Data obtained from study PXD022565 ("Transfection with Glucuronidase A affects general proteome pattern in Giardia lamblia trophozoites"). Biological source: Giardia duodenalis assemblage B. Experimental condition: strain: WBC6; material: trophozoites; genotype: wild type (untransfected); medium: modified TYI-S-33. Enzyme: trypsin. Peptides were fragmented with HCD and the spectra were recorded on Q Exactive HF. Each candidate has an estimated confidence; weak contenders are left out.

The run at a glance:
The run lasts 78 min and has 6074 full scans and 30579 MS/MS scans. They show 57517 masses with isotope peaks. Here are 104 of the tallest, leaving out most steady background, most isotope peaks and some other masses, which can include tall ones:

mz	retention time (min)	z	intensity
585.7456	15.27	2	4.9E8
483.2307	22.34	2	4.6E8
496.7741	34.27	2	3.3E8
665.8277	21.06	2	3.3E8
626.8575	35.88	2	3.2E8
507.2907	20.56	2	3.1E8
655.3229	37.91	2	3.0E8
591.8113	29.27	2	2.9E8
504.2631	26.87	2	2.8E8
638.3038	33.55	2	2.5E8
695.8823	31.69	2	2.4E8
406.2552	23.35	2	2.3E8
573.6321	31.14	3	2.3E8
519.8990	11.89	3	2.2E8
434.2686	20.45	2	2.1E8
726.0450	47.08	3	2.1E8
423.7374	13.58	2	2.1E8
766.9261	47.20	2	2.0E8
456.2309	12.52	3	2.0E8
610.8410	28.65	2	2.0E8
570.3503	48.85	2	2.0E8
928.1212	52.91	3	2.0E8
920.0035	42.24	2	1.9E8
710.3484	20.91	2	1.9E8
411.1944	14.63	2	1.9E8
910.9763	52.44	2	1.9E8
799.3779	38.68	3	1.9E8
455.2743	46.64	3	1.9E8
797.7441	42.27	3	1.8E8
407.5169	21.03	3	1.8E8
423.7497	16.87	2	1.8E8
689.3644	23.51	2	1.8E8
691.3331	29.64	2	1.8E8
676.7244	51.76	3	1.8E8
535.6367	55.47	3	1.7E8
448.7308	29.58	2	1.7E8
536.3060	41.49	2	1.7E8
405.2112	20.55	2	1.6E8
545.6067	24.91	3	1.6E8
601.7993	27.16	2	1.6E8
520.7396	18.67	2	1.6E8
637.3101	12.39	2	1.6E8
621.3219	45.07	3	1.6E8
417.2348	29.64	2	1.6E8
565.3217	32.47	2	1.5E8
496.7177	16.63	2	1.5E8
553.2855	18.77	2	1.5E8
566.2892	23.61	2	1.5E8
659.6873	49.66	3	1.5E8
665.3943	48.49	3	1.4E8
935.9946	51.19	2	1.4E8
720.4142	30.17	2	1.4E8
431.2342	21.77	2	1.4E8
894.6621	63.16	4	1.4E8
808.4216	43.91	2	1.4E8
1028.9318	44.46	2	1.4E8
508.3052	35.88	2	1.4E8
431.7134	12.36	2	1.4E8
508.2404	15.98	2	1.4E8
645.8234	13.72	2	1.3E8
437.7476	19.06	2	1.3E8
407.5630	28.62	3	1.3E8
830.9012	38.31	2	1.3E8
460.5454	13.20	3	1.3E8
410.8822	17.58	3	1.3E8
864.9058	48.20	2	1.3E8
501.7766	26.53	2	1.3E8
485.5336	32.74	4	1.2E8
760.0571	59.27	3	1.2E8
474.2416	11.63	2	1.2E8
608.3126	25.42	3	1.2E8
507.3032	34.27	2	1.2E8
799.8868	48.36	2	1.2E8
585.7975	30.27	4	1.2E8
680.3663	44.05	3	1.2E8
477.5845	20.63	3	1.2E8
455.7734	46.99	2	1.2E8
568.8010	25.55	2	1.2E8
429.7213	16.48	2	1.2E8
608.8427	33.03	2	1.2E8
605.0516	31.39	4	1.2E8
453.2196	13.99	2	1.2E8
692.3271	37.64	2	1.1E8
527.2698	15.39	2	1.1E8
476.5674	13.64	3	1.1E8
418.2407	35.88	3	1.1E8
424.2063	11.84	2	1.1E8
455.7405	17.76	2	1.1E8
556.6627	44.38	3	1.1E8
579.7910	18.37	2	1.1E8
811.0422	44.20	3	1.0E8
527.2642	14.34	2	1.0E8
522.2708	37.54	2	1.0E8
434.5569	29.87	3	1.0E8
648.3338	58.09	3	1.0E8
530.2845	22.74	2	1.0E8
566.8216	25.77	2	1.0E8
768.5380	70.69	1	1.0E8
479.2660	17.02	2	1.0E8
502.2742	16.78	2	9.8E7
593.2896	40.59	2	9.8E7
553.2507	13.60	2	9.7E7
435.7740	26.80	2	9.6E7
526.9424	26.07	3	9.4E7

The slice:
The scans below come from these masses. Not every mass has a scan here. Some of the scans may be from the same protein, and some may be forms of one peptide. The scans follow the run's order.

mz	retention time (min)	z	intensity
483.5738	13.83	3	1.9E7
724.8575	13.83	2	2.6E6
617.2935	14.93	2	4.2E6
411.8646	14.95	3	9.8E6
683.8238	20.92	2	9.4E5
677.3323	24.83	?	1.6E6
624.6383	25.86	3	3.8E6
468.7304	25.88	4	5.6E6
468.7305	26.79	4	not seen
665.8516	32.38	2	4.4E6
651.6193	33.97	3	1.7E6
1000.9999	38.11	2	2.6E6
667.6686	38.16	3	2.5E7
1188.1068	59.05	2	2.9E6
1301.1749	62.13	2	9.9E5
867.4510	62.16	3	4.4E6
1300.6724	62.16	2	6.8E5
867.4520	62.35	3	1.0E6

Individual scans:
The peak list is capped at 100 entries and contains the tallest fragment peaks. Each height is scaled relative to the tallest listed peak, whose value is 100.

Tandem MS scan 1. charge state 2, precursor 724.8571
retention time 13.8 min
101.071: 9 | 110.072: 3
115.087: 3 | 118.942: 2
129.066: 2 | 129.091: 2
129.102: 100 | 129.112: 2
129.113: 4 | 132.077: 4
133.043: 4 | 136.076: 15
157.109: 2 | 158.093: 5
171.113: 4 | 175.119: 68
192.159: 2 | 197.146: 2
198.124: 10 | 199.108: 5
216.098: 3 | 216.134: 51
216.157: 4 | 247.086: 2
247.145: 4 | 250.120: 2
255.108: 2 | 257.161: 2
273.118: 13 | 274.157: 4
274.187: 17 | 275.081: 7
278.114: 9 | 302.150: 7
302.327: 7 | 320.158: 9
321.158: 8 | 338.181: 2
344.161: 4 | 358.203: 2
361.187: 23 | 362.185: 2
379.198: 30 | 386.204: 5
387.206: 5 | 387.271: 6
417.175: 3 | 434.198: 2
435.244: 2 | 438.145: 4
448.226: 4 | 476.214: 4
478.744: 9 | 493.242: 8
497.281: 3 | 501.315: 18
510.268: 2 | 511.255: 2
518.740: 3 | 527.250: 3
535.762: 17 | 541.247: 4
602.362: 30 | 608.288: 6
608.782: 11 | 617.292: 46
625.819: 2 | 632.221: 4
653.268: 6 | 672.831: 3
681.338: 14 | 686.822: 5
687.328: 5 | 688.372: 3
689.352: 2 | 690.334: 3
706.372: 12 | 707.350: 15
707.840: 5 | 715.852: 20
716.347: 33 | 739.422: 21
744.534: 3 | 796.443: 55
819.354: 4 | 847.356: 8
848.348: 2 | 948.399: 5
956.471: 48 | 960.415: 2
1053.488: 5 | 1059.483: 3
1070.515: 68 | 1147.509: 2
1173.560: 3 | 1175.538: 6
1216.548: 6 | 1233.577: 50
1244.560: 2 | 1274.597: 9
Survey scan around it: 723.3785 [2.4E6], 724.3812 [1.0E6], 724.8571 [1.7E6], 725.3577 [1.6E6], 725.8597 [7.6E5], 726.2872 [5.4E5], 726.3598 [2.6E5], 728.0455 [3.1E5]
Peak assignments:
110.072  imm H
129.113  imm R
133.043  imm C(cam)
136.076  imm Y
157.109  y1-H2O
158.093  y1-NH3
175.119  y1
198.124  b2-H2O
199.108  b2-NH3
216.098  int. TN
216.134  b2
247.086  int. NC(cam)-CO
250.120  int. YN-CO
257.161  y2-NH3
274.187  y2
275.081  int. NC(cam)
278.114  int. YN
361.187  b3-H2O
379.198  b3
387.271  y3
438.145  int. YNC(cam)
476.214  b4-NH3
478.744  y8++
493.242  b4
501.315  y4
527.250  y9-NH3++
535.762  y9++
602.362  y5
608.288  y10-H2O++
608.782  y10-NH3++
617.292  y10++
653.268  b5
672.831  y11-NH3++
681.338  y11++
715.852  parent-H2O++
716.347  parent-NH3++
739.422  y6
796.443  y7
819.354  a7
847.356  b7
948.399  b8
956.471  y8
1053.488  y9-NH3
1070.515  y9
1175.538  b10
1216.548  y10-NH3
1233.577  y10
1274.597  b11
Peptide call: SKYNC(cam)GHTNIVR (0.99)
Source protein: 40S ribosomal protein S26 (QR46_3338, A0A132NRH2)

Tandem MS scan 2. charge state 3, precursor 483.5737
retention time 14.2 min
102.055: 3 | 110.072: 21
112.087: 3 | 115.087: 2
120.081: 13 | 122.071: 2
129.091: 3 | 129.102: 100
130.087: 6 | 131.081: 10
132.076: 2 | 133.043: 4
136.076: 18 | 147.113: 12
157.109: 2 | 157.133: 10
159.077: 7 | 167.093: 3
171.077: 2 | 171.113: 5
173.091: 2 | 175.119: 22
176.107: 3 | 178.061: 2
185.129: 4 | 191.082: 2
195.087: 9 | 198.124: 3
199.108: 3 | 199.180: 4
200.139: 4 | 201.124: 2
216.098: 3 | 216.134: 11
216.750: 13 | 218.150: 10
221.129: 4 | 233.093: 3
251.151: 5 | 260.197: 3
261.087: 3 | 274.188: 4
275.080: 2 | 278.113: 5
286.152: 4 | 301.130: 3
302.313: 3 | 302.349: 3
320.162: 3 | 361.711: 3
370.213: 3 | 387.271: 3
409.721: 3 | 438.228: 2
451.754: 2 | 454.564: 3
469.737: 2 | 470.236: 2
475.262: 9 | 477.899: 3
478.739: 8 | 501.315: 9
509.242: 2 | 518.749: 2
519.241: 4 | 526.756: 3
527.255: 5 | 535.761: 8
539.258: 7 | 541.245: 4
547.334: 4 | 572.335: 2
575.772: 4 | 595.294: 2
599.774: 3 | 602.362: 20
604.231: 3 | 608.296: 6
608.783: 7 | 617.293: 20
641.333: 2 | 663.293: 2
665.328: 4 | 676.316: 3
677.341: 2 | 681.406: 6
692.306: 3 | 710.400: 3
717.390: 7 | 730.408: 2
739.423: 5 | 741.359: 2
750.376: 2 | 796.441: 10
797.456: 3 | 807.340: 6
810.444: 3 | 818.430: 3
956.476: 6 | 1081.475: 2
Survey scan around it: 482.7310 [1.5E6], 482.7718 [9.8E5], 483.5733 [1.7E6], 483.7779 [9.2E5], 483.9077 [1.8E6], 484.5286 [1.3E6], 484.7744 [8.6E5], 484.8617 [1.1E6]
Same neutral mass as scan 1, in a different charge state and at about the same time. The peaks in common include that scan's y4, y5, y6, y7, y8, y8++, y9++ and y10++.
Peak assignments:
110.072  imm H
112.087  imm R-NH3
133.043  imm C(cam)
136.076  imm Y
157.109  y1-H2O
175.119  y1
198.124  b2-H2O
199.108  b2-NH3
216.134  b2
274.188  y2
370.213  y6++
387.271  y3
454.564  y11+++
469.737  y8-H2O++
470.236  y8-H2O++ isotope
477.899  parent-NH3+++
478.739  y8++
501.315  y4
526.756  y9-H2O++
535.761  y9++
602.362  y5
608.783  y10-NH3++
617.293  y10++
739.423  y6
796.441  y7
956.476  y8
Peptide call: SKYNC(cam)GHTNIVR (0.99)
Source protein: 40S ribosomal protein S26 (QR46_3338, A0A132NRH2)

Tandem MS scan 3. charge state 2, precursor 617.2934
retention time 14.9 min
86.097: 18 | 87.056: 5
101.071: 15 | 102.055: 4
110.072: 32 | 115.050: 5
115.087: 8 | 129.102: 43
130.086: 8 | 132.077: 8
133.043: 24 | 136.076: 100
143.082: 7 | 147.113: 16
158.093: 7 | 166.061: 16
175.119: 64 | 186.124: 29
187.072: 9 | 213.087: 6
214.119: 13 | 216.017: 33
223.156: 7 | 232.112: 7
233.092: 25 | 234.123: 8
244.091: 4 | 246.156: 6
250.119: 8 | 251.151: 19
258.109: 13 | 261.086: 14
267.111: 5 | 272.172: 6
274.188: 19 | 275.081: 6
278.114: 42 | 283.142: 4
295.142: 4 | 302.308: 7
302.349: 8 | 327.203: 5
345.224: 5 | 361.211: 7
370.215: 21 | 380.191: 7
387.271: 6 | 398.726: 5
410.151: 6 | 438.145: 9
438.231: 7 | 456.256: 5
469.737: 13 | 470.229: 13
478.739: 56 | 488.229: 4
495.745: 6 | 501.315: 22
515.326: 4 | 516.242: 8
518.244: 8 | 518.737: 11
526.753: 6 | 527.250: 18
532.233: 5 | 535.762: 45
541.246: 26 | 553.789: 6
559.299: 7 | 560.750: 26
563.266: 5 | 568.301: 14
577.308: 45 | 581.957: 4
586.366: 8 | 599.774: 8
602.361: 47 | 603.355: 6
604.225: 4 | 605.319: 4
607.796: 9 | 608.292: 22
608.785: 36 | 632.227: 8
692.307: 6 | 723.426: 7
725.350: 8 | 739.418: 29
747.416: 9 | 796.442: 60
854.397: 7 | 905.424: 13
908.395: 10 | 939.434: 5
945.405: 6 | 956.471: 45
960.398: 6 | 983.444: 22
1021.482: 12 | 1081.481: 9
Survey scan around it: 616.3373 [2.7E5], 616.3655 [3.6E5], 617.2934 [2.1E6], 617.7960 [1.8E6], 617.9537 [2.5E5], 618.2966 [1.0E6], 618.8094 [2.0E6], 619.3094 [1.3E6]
Relative to scan 2, the neutral mass is about 215.13 Da lighter. The peaks in common include scan 2's y4, y5, y6, y6++, y7, y8, y8++ and y9++.
Peak assignments:
86.097  imm L/I
87.056  imm N
110.072  imm H
133.043  imm C(cam)
136.076  imm Y
158.093  y1-NH3
175.119  y1
250.119  a2
261.086  b2-NH3
274.188  y2
275.081  int. NC(cam)
278.114  b2
327.203  int. NIV
361.211  y6-H2O++
370.215  y6++
387.271  y3
398.726  y7++
410.151  a3
438.145  b3
469.737  y8-H2O++
470.229  y8-NH3++
478.739  y8++
501.315  y4
526.753  y9-H2O++
527.250  y9-NH3++
535.762  y9++
602.361  y5
604.225  a5
608.292  parent-H2O++
608.785  parent-NH3++
632.227  b5
739.418  y6
796.442  y7
956.471  y8
960.398  b8
Peptide call: YNC(cam)GHTNIVR (0.99)
Source protein: 40S ribosomal protein S26 (QR46_3338, A0A132NRH2)

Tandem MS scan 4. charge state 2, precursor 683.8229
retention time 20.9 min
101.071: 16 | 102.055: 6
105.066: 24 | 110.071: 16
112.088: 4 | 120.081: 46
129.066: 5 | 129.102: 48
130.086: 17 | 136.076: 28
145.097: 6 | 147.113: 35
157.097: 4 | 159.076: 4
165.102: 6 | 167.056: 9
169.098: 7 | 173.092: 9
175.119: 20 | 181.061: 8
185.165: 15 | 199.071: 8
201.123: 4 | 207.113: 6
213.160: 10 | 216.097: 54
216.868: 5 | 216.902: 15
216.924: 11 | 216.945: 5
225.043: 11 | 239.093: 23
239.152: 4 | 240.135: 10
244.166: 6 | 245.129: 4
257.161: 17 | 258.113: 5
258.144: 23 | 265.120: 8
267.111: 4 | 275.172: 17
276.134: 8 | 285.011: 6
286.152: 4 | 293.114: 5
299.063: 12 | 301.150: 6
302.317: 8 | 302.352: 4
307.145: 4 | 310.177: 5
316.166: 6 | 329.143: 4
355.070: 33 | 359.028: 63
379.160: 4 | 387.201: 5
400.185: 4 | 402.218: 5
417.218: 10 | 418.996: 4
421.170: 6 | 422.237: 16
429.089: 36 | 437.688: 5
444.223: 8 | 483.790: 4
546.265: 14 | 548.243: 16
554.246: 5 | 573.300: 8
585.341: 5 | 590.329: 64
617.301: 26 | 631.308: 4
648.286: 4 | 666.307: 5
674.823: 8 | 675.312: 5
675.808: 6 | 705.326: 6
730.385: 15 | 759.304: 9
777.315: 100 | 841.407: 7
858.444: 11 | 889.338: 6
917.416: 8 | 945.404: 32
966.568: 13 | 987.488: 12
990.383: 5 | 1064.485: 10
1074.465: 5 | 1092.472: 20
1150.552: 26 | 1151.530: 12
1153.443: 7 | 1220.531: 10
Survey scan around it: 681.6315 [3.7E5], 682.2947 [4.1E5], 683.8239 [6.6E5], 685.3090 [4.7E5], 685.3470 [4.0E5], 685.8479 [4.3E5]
Peak assignments:
101.071  imm Q
102.055  a1
112.088  imm R-NH3
120.081  imm F
129.102  y1-H2O
130.086  y1-NH3
147.113  y1
257.161  y2-H2O
258.144  y2-NH3
275.172  y2
286.152  b2
316.166  int. PAF
422.237  y3
437.688  b7++
444.223  int. PAFQ
548.243  b4
573.300  y5-NH3
590.329  y5
674.823  parent-H2O++
675.312  parent-NH3++
675.808  parent-NH3++ isotope
759.304  b6-H2O
777.315  b6
917.416  a8
945.404  b8
1064.485  a9
1074.465  b9-H2O
1092.472  b9
1220.531  b10
Peptide call: ERFDNDPAFQK (0.99)

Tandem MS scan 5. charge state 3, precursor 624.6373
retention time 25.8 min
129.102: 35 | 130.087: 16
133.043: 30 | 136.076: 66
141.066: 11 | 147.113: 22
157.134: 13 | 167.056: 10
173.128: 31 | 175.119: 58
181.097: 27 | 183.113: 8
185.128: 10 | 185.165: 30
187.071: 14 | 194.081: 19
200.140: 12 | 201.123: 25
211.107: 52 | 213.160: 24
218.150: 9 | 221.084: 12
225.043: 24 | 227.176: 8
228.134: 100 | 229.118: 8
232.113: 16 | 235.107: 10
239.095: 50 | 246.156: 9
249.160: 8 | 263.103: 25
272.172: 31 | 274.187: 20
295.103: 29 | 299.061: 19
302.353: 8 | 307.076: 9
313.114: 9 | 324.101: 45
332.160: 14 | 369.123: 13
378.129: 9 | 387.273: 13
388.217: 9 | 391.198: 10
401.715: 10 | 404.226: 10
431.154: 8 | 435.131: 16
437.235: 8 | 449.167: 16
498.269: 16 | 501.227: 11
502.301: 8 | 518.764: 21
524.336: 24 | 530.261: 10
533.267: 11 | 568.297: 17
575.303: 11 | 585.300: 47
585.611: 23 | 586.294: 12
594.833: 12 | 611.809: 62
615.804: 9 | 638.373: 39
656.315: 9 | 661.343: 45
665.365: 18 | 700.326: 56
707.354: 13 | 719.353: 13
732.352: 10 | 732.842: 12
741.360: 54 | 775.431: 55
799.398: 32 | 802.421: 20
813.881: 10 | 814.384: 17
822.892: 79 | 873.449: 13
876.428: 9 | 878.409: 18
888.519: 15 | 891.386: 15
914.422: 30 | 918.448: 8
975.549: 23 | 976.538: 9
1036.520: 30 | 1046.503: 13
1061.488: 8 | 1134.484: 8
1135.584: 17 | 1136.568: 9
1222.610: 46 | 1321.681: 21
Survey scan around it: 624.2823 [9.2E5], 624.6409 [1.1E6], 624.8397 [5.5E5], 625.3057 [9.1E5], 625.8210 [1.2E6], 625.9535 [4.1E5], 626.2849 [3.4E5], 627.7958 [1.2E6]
Peak assignments:
133.043  imm C(cam)
136.076  imm Y
173.128  int. SI-CO
175.119  y1
183.113  int. SI-H2O
200.140  a2
201.123  int. SI
211.107  b2-NH3
228.134  b2
274.187  y2
324.101  int. YC(cam)
387.273  y3
388.217  y6++
391.198  b3
524.336  y4
568.297  y9++
611.809  y10++
638.373  y5
661.343  y11++
732.352  y12-H2O++
732.842  y12-NH3++
741.360  y12++
775.431  y6
813.881  y13-H2O++
814.384  y13-NH3++
822.892  y13++
878.409  y14-NH3++
888.519  y7
975.549  y8
1135.584  y9
1222.610  y10
1321.681  y11
Peptide call: VQYC(cam)VSC(cam)SIHNHIVR (0.99)
Source protein: 40S ribosomal protein S26 (QR46_3338, A0A132NRH2)
Another precursor seems to contribute: VLYAHYGNLAK, 2+, precursor 624.84. Ions: y1 147.113, b2 213.160, y2 218.150, y5 502.301, y6 665.365, y7 802.421, b8 918.448, y9 1036.520

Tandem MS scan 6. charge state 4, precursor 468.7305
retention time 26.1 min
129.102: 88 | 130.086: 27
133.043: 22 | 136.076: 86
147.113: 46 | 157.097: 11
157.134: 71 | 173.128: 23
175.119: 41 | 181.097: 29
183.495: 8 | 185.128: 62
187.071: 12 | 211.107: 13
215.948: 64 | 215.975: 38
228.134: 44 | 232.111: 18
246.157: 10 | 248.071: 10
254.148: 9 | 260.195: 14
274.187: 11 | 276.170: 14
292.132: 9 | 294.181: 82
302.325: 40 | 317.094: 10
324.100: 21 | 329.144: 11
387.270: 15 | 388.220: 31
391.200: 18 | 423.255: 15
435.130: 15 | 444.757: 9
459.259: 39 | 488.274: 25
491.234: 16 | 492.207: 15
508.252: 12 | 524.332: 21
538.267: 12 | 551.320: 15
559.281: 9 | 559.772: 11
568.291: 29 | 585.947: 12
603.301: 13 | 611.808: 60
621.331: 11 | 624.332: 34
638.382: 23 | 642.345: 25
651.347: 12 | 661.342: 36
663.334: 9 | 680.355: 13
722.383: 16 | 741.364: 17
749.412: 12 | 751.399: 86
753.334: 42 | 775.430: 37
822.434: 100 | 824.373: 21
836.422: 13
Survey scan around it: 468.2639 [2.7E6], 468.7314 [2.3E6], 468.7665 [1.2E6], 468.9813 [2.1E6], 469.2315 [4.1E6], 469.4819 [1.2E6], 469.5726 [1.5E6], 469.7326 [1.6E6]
Same neutral mass as scan 5, in a different charge state and at about the same time. Shared peaks include scan 5's y4, y5, y6, y6++, y9++, y10++, y11++ and y12++.
Peak assignments:
133.043  imm C(cam)
136.076  imm Y
175.119  y1
211.107  b2-NH3
228.134  b2
274.187  y2
387.270  y3
388.220  y6++
391.200  b3
444.757  y7++
488.274  y8++
524.332  y4
559.281  y9-H2O++
559.772  y9-NH3++
568.291  y9++
603.301  y10-NH3++
611.808  y10++
638.382  y5
661.342  y11++
741.364  y12++
775.430  y6
Peptide call: VQYC(cam)VSC(cam)SIHNHIVR (0.99)
Source protein: 40S ribosomal protein S26 (QR46_3338, A0A132NRH2)

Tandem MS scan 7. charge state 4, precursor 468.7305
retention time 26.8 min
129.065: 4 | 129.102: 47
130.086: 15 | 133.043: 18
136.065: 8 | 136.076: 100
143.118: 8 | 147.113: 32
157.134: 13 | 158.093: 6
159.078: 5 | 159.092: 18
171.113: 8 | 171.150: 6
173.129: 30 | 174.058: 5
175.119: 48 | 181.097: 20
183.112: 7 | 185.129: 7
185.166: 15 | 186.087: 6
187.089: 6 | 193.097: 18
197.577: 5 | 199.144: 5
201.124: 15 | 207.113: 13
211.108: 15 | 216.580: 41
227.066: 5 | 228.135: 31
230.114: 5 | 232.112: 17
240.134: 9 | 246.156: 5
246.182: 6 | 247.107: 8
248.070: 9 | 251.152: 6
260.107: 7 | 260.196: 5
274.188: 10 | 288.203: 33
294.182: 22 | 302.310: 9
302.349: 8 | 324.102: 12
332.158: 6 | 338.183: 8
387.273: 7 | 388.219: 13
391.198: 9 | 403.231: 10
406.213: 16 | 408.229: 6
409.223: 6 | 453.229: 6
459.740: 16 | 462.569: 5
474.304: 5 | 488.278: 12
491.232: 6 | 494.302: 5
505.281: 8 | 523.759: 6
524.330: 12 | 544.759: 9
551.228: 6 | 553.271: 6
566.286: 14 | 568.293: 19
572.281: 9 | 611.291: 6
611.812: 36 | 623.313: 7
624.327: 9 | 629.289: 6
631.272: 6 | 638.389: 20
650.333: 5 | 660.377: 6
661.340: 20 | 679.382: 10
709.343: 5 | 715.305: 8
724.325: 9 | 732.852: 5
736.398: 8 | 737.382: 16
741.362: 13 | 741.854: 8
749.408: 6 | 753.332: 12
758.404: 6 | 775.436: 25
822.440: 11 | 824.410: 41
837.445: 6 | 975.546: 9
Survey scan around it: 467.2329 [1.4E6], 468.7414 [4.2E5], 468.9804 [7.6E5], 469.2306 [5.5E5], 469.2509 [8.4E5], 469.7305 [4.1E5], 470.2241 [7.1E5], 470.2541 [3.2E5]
The same precursor as scan 6. The peaks in common include scan 6's y4, y6, y6++, y8++, y9++, y10++, y11++ and y12++.
Peak assignments:
133.043  imm C(cam)
136.076  imm Y
158.093  y1-NH3
175.119  y1
211.108  b2-NH3
228.135  b2
274.188  y2
338.183  int. SIH
387.273  y3
388.219  y6++
391.198  b3
488.278  y8++
524.330  y4
551.228  b4
568.293  y9++
611.812  y10++
661.340  y11++
732.852  y12-NH3++
741.362  y12++
758.404  y6-NH3
775.436  y6
975.546  y8
Peptide call: VQYC(cam)VSC(cam)SIHNHIVR (0.99)
Source protein: 40S ribosomal protein S26 (QR46_3338, A0A132NRH2)

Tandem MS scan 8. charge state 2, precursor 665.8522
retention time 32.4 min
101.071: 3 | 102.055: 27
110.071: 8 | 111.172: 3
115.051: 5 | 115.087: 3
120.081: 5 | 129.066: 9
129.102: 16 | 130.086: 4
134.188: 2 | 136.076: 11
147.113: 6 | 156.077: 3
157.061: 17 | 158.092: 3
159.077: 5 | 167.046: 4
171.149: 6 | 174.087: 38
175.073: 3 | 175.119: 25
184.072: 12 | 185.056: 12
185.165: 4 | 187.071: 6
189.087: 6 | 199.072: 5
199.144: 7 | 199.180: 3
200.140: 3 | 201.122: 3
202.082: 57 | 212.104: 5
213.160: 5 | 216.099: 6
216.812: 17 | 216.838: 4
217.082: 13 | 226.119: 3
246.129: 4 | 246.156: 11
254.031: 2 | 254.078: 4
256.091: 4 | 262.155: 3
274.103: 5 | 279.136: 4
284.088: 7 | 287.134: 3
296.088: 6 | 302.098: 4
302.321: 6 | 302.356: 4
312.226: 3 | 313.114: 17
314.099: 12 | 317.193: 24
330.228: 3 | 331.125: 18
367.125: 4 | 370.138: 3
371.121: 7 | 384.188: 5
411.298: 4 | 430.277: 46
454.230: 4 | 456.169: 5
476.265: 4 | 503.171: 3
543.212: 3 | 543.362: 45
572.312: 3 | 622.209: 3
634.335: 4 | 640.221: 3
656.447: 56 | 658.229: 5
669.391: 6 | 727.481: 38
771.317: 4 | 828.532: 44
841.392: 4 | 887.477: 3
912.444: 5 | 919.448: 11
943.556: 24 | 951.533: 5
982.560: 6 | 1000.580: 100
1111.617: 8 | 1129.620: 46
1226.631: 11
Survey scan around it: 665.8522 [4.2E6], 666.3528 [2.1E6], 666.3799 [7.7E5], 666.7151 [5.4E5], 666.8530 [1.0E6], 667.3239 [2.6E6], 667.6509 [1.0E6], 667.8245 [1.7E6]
Peak assignments:
102.055  imm E
158.092  y1-NH3
159.077  int. EG-CO
174.087  a2
175.119  y1
184.072  b2-H2O
185.056  b2-NH3
187.071  int. EG
189.087  int. SE-CO
199.072  int. SE-H2O
202.082  b2
217.082  int. SE
246.156  y2
256.091  int. SEG-H2O
274.103  int. SEG
284.088  int. EGD-H2O
302.098  int. EGD
313.114  b3-H2O
314.099  b3-NH3
317.193  y3
331.125  b3
370.138  b4-H2O
371.121  b4-NH3
411.298  int. ALII
430.277  y4
503.171  b5
543.362  y5
656.447  y6
658.229  b7-NH3
727.481  y7
771.317  b8-NH3
828.532  y8
943.556  y9
982.560  y10-H2O
1000.580  y10
1111.617  y11-H2O
1129.620  y11
Peptide call: NSEGDTALIIAAR (0.99)

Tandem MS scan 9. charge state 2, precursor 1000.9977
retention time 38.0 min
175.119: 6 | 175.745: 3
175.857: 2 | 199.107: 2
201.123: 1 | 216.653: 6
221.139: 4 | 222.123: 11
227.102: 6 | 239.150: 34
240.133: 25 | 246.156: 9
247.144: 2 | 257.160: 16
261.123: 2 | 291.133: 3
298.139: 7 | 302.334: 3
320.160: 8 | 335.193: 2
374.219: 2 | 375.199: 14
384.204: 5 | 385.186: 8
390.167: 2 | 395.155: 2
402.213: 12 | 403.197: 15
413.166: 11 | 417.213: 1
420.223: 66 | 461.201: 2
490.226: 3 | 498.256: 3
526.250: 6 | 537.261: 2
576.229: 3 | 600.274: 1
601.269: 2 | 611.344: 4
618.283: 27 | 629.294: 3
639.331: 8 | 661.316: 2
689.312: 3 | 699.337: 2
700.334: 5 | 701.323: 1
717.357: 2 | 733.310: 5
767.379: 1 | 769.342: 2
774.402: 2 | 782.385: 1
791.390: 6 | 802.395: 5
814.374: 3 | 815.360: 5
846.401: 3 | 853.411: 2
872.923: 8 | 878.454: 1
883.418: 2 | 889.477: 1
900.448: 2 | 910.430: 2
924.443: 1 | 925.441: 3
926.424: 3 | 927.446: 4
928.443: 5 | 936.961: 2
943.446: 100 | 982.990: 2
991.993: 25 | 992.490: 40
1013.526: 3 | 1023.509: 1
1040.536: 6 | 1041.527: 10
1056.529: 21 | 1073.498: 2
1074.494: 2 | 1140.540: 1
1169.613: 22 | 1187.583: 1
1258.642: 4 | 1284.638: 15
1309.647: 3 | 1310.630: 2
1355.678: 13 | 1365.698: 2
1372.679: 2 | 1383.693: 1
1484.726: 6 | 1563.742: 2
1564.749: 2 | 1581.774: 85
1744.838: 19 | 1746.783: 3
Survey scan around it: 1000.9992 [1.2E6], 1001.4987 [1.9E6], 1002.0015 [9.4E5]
Peak assignments:
175.119  y1
199.107  int. PE-CO
227.102  int. PE
239.150  b2-H2O
240.133  b2-NH3
246.156  y2
257.160  b2
261.123  int. YP
298.139  int. PEA
375.199  y3
390.167  int. YPE
402.213  b3-H2O
403.197  b3-NH3
413.166  int. PEAD
420.223  b3
461.201  int. YPEA
490.226  y4
526.250  int. PEADL
600.274  y5-H2O
618.283  y5
629.294  b5-NH3
639.331  int. PEADLL
700.334  b6-NH3
717.357  b6
733.310  y6
782.385  y14-H2O++
791.390  y14++
814.374  b7-H2O
815.360  b7-NH3
846.401  y7
872.923  y15++
925.441  y8-H2O
926.424  y8-NH3
928.443  b8-NH3
936.961  y16++
943.446  y8
991.993  parent-H2O++
992.490  parent-NH3++
1040.536  b9-H2O
1041.527  b9-NH3
1056.529  y9
1169.613  y10
1284.638  y11
1355.678  y12
1365.698  b12-H2O
1484.726  y13
1564.749  y14-NH3
1581.774  y14
1744.838  y15
Peptide call: QKYPEADLLPLDQDEAR (0.99)

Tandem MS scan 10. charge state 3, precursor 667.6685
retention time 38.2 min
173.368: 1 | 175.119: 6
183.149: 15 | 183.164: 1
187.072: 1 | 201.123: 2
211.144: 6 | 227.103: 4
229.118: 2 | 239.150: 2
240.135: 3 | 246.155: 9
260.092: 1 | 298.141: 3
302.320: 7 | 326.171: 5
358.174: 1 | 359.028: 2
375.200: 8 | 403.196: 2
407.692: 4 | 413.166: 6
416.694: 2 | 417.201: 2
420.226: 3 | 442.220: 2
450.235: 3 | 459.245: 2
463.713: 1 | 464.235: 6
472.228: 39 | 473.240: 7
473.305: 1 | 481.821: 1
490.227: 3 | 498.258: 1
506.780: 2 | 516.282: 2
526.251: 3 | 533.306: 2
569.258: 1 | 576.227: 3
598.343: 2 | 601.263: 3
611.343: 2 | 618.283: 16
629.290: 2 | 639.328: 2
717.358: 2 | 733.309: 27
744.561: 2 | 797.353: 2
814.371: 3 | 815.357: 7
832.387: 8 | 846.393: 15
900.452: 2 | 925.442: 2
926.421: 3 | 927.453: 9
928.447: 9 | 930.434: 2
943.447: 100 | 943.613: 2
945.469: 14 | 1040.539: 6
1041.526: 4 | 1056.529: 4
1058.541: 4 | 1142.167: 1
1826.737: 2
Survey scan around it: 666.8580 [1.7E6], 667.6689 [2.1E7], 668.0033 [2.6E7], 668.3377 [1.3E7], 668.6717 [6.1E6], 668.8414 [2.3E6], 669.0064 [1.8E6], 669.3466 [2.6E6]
Same neutral mass as scan 9, in a different charge state and at about the same time. The peaks in common include that scan's y2, y3, y4, y5, y6, y7, y8 and y9.
Peak assignments:
175.119  y1
183.149  int. LP-CO
187.072  int. AD
201.123  int. DL-CO
211.144  int. LP
227.103  int. PE
229.118  int. DL
239.150  b2-H2O
240.135  b2-NH3
246.155  y2
298.141  int. PEA
326.171  int. PLD
358.174  y3-NH3
375.200  y3
403.196  b3-NH3
407.692  b7-H2O++
413.166  int. PEAD
416.694  b7++
420.226  b3
463.713  y8-NH3++
464.235  b8-H2O++
472.228  y8++
473.240  b8++
490.227  y4
526.251  int. PEADL
569.258  int. PLDQD
601.263  y5-NH3
618.283  y5
629.290  b5-NH3
717.358  b6
733.309  y6
814.371  b7-H2O
815.357  b7-NH3
832.387  b7
846.393  y7
925.442  y8-H2O
926.421  y8-NH3
927.453  b8-H2O
928.447  b8-NH3
943.447  y8
945.469  b8
1040.539  b9-H2O
1041.526  b9-NH3
1056.529  y9
1058.541  b9
Peptide call: QKYPEADLLPLDQDEAR (0.99)

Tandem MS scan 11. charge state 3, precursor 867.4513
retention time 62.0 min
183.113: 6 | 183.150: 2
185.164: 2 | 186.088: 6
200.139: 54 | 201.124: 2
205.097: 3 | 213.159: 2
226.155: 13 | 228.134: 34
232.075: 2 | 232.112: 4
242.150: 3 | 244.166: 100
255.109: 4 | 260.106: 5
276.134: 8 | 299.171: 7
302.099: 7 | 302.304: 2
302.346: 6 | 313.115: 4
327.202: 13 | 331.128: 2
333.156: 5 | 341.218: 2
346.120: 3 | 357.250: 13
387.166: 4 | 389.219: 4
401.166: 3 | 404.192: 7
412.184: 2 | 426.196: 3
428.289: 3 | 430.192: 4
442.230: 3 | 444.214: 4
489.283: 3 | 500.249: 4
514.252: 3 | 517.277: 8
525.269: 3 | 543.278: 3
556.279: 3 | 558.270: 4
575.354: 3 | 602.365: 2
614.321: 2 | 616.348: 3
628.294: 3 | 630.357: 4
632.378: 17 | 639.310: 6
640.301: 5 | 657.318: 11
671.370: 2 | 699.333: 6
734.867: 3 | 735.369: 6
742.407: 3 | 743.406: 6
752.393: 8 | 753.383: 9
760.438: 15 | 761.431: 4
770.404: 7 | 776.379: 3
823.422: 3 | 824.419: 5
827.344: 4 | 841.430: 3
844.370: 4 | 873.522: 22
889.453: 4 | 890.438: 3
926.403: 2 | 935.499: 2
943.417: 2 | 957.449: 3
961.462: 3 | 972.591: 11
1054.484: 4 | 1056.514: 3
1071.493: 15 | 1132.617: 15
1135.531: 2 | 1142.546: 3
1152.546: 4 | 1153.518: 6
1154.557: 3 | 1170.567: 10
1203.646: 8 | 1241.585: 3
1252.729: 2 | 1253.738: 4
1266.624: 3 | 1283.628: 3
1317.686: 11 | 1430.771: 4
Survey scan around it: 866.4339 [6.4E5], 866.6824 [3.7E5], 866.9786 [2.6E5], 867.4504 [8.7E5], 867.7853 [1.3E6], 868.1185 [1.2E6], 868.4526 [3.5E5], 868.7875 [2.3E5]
Peak assignments:
185.164  int. IV-CO
186.088  int. NA
200.139  a2
205.097  int. GF
213.159  int. IV
226.155  y2-H2O
228.134  b2
232.075  int. AC(cam)
232.112  int. C(cam)V-CO
242.150  int. IQ
244.166  y2
260.106  int. C(cam)V
276.134  int. GFA
299.171  int. LNA
302.099  int. ADD
327.202  b3
333.156  int. QGF
341.218  int. VIQ
346.120  int. NAC(cam)
357.250  y3
389.219  int. GFAI
401.166  int. ADDV
404.192  int. QGFA
428.289  y4
430.192  int. VDNT
442.230  b4
556.279  b5
575.354  y5
632.378  y6
639.310  b6-H2O
640.301  b6-NH3
657.318  b6
742.407  a7
743.406  y7-NH3
752.393  b7-H2O
753.383  b7-NH3
760.438  y7
770.404  b7
823.422  b8-H2O
824.419  b8-NH3
841.430  b8
873.522  y8
972.591  y9
1054.484  b10-NH3
1071.493  b10
1132.617  y10
1152.546  b11-H2O
1153.518  b11-NH3
1170.567  b11
1203.646  y11
1266.624  b12-NH3
1283.628  b12
1317.686  y12
1430.771  y13
Peptide call: NIVDNTIADDVLNAC(cam)VIQGFAIPK (0.99)
Source protein: 40S ribosomal protein S26 (QR46_3338, A0A132NRH2)

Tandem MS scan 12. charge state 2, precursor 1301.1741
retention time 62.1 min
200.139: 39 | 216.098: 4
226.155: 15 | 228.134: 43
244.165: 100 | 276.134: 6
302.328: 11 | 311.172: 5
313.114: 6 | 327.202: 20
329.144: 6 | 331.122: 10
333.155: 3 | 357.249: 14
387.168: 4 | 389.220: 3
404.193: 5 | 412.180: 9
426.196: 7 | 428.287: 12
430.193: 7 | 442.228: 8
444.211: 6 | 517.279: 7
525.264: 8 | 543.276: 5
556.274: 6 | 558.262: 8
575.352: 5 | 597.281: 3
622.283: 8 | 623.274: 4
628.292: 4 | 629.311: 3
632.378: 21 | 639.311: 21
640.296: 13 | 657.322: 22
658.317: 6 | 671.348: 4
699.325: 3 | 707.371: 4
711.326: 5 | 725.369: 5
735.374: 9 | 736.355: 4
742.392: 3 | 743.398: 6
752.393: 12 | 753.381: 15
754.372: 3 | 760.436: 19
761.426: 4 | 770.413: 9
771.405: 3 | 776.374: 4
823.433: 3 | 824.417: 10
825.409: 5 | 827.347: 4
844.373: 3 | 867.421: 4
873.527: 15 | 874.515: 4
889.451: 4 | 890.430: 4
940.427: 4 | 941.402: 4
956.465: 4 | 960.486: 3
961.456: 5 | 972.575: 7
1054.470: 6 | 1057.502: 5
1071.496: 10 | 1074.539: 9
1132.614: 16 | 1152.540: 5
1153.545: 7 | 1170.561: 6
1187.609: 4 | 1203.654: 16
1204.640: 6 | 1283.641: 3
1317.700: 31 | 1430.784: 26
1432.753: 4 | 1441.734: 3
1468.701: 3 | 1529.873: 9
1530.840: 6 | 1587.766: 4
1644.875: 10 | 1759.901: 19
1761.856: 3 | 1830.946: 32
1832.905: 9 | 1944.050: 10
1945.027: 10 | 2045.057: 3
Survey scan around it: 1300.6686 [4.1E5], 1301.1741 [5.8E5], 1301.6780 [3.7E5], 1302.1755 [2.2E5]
Peak assignments:
200.139  a2
216.098  int. NT
226.155  y2-H2O
228.134  b2
244.165  y2
276.134  int. GFA
313.114  int. DNT-H2O
327.202  b3
329.144  int. VDN
331.122  int. DNT
333.155  int. QGF
357.249  y3
389.220  int. GFAI
404.193  int. QGFA
428.287  y4
430.193  int. VDNT
442.228  b4
444.211  int. DNTI
556.274  b5
575.352  y5
632.378  y6
639.311  b6-H2O
640.296  b6-NH3
657.322  b6
707.371  y13-NH3++
743.398  y7-NH3
752.393  b7-H2O
753.381  b7-NH3
760.436  y7
770.413  b7
823.433  b8-H2O
824.417  b8-NH3
873.527  y8
956.465  b9
972.575  y9
1054.470  b10-NH3
1071.496  b10
1132.614  y10
1152.540  b11-H2O
1153.545  b11-NH3
1170.561  b11
1203.654  y11
1283.641  b12
1317.700  y12
1430.784  y13
1468.701  b14
1529.873  y14
1644.875  y15
1759.901  y16
1830.946  y17
1944.050  y18
2045.057  y19
Peptide call: NIVDNTIADDVLNAC(cam)VIQGFAIPK picked at isotope +1 (0.99)
Source protein: 40S ribosomal protein S26 (QR46_3338, A0A132NRH2)

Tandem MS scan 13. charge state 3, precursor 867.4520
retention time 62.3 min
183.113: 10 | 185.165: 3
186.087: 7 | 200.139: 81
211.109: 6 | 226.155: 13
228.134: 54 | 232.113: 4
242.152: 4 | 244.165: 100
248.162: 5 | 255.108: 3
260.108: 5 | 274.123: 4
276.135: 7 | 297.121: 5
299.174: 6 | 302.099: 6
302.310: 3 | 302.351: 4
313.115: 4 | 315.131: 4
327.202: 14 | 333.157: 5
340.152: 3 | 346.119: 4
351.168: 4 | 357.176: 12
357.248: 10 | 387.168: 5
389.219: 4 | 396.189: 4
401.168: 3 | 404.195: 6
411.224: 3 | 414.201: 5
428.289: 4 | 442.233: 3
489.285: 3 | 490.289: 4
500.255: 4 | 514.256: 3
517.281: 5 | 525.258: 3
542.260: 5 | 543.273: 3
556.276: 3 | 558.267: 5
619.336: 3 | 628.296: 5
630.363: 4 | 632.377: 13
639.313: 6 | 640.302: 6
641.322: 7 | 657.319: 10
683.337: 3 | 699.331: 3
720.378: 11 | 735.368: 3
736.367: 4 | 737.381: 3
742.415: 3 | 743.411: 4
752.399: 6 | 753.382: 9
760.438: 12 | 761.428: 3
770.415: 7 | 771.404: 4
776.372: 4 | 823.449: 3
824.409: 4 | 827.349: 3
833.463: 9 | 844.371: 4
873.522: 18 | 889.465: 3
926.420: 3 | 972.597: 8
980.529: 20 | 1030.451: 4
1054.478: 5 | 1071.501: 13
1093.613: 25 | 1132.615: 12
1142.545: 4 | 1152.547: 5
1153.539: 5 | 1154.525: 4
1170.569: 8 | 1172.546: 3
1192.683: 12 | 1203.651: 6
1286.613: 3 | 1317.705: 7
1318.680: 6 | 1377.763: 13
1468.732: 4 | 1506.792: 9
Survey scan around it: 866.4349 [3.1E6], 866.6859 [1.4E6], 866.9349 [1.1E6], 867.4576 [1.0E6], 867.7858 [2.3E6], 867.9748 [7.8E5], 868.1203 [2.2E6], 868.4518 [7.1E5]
Same precursor as scan 11 and at about the same time. Recurring here: scan 11's y4, y6, y7, y8, y9, y10, y11 and y12.
Peak assignments:
186.087  int. NA
200.139  a2
211.109  b2-NH3
226.155  y2-H2O
228.134  b2
232.113  int. C(cam)V-CO
242.152  int. IQ
244.165  y2
260.108  int. C(cam)V
276.135  int. GFA
299.174  int. LNA
302.099  int. ADD
327.202  b3
333.157  int. QGF
346.119  int. NAC(cam)
357.248  y3
389.219  int. GFAI
401.168  int. ADDV
404.195  int. QGFA
428.289  y4
442.233  b4
556.276  b5
632.377  y6
639.313  b6-H2O
640.302  b6-NH3
657.319  b6
742.415  a7
743.411  y7-NH3
752.399  b7-H2O
753.382  b7-NH3
760.438  y7
770.415  b7
824.409  b8-NH3
873.522  y8
972.597  y9
1054.478  b10-NH3
1071.501  b10
1132.615  y10
1152.547  b11-H2O
1153.539  b11-NH3
1170.569  b11
1203.651  y11
1317.705  y12
1468.732  b14
Peptide call: NIVDNTIADDVLNAC(cam)VIQGFAIPK (0.99)
Source protein: 40S ribosomal protein S26 (QR46_3338, A0A132NRH2)
Another precursor seems to contribute: NLEGQVLFLTEELTK, 2+, precursor 867.47. Ions: y2 248.162, b3 357.176, b4 414.201, y4 490.289, b5 542.260, y5 619.336, y6 720.378, y7 833.463, y8 980.529, y9 1093.613, y10 1192.683, y12 1377.763

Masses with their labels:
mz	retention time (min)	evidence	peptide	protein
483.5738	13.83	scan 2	SKYNC(cam)GHTNIVR	40S ribosomal protein S26 (A0A132NRH2)
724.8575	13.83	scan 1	SKYNC(cam)GHTNIVR	40S ribosomal protein S26 (A0A132NRH2)
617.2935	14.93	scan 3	YNC(cam)GHTNIVR	40S ribosomal protein S26 (A0A132NRH2)
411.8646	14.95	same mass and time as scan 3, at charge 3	YNC(cam)GHTNIVR	40S ribosomal protein S26 (A0A132NRH2)
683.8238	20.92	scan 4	ERFDNDPAFQK	-
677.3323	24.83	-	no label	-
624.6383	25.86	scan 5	VQYC(cam)VSC(cam)SIHNHIVR	40S ribosomal protein S26 (A0A132NRH2)
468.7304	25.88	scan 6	VQYC(cam)VSC(cam)SIHNHIVR	40S ribosomal protein S26 (A0A132NRH2)
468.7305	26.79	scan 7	VQYC(cam)VSC(cam)SIHNHIVR	40S ribosomal protein S26 (A0A132NRH2)
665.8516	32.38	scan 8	NSEGDTALIIAAR	-
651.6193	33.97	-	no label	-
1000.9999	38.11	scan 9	QKYPEADLLPLDQDEAR	-
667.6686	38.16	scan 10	QKYPEADLLPLDQDEAR	-
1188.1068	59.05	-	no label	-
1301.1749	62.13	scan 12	NIVDNTIADDVLNAC(cam)VIQGFAIPK picked at isotope +1	40S ribosomal protein S26 (A0A132NRH2)
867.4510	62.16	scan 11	NIVDNTIADDVLNAC(cam)VIQGFAIPK	40S ribosomal protein S26 (A0A132NRH2)
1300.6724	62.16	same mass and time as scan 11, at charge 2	NIVDNTIADDVLNAC(cam)VIQGFAIPK	40S ribosomal protein S26 (A0A132NRH2)
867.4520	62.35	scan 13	NIVDNTIADDVLNAC(cam)VIQGFAIPK	40S ribosomal protein S26 (A0A132NRH2)

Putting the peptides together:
- Scans 1, 2, 3, 5, 6, 7, 11, 12 and 13: 4 peptides of 40S ribosomal protein S26 (QR46_3338, A0A132NRH2). These scans cover residues 30-41, 62-85 and 90-104 of its 128 residues.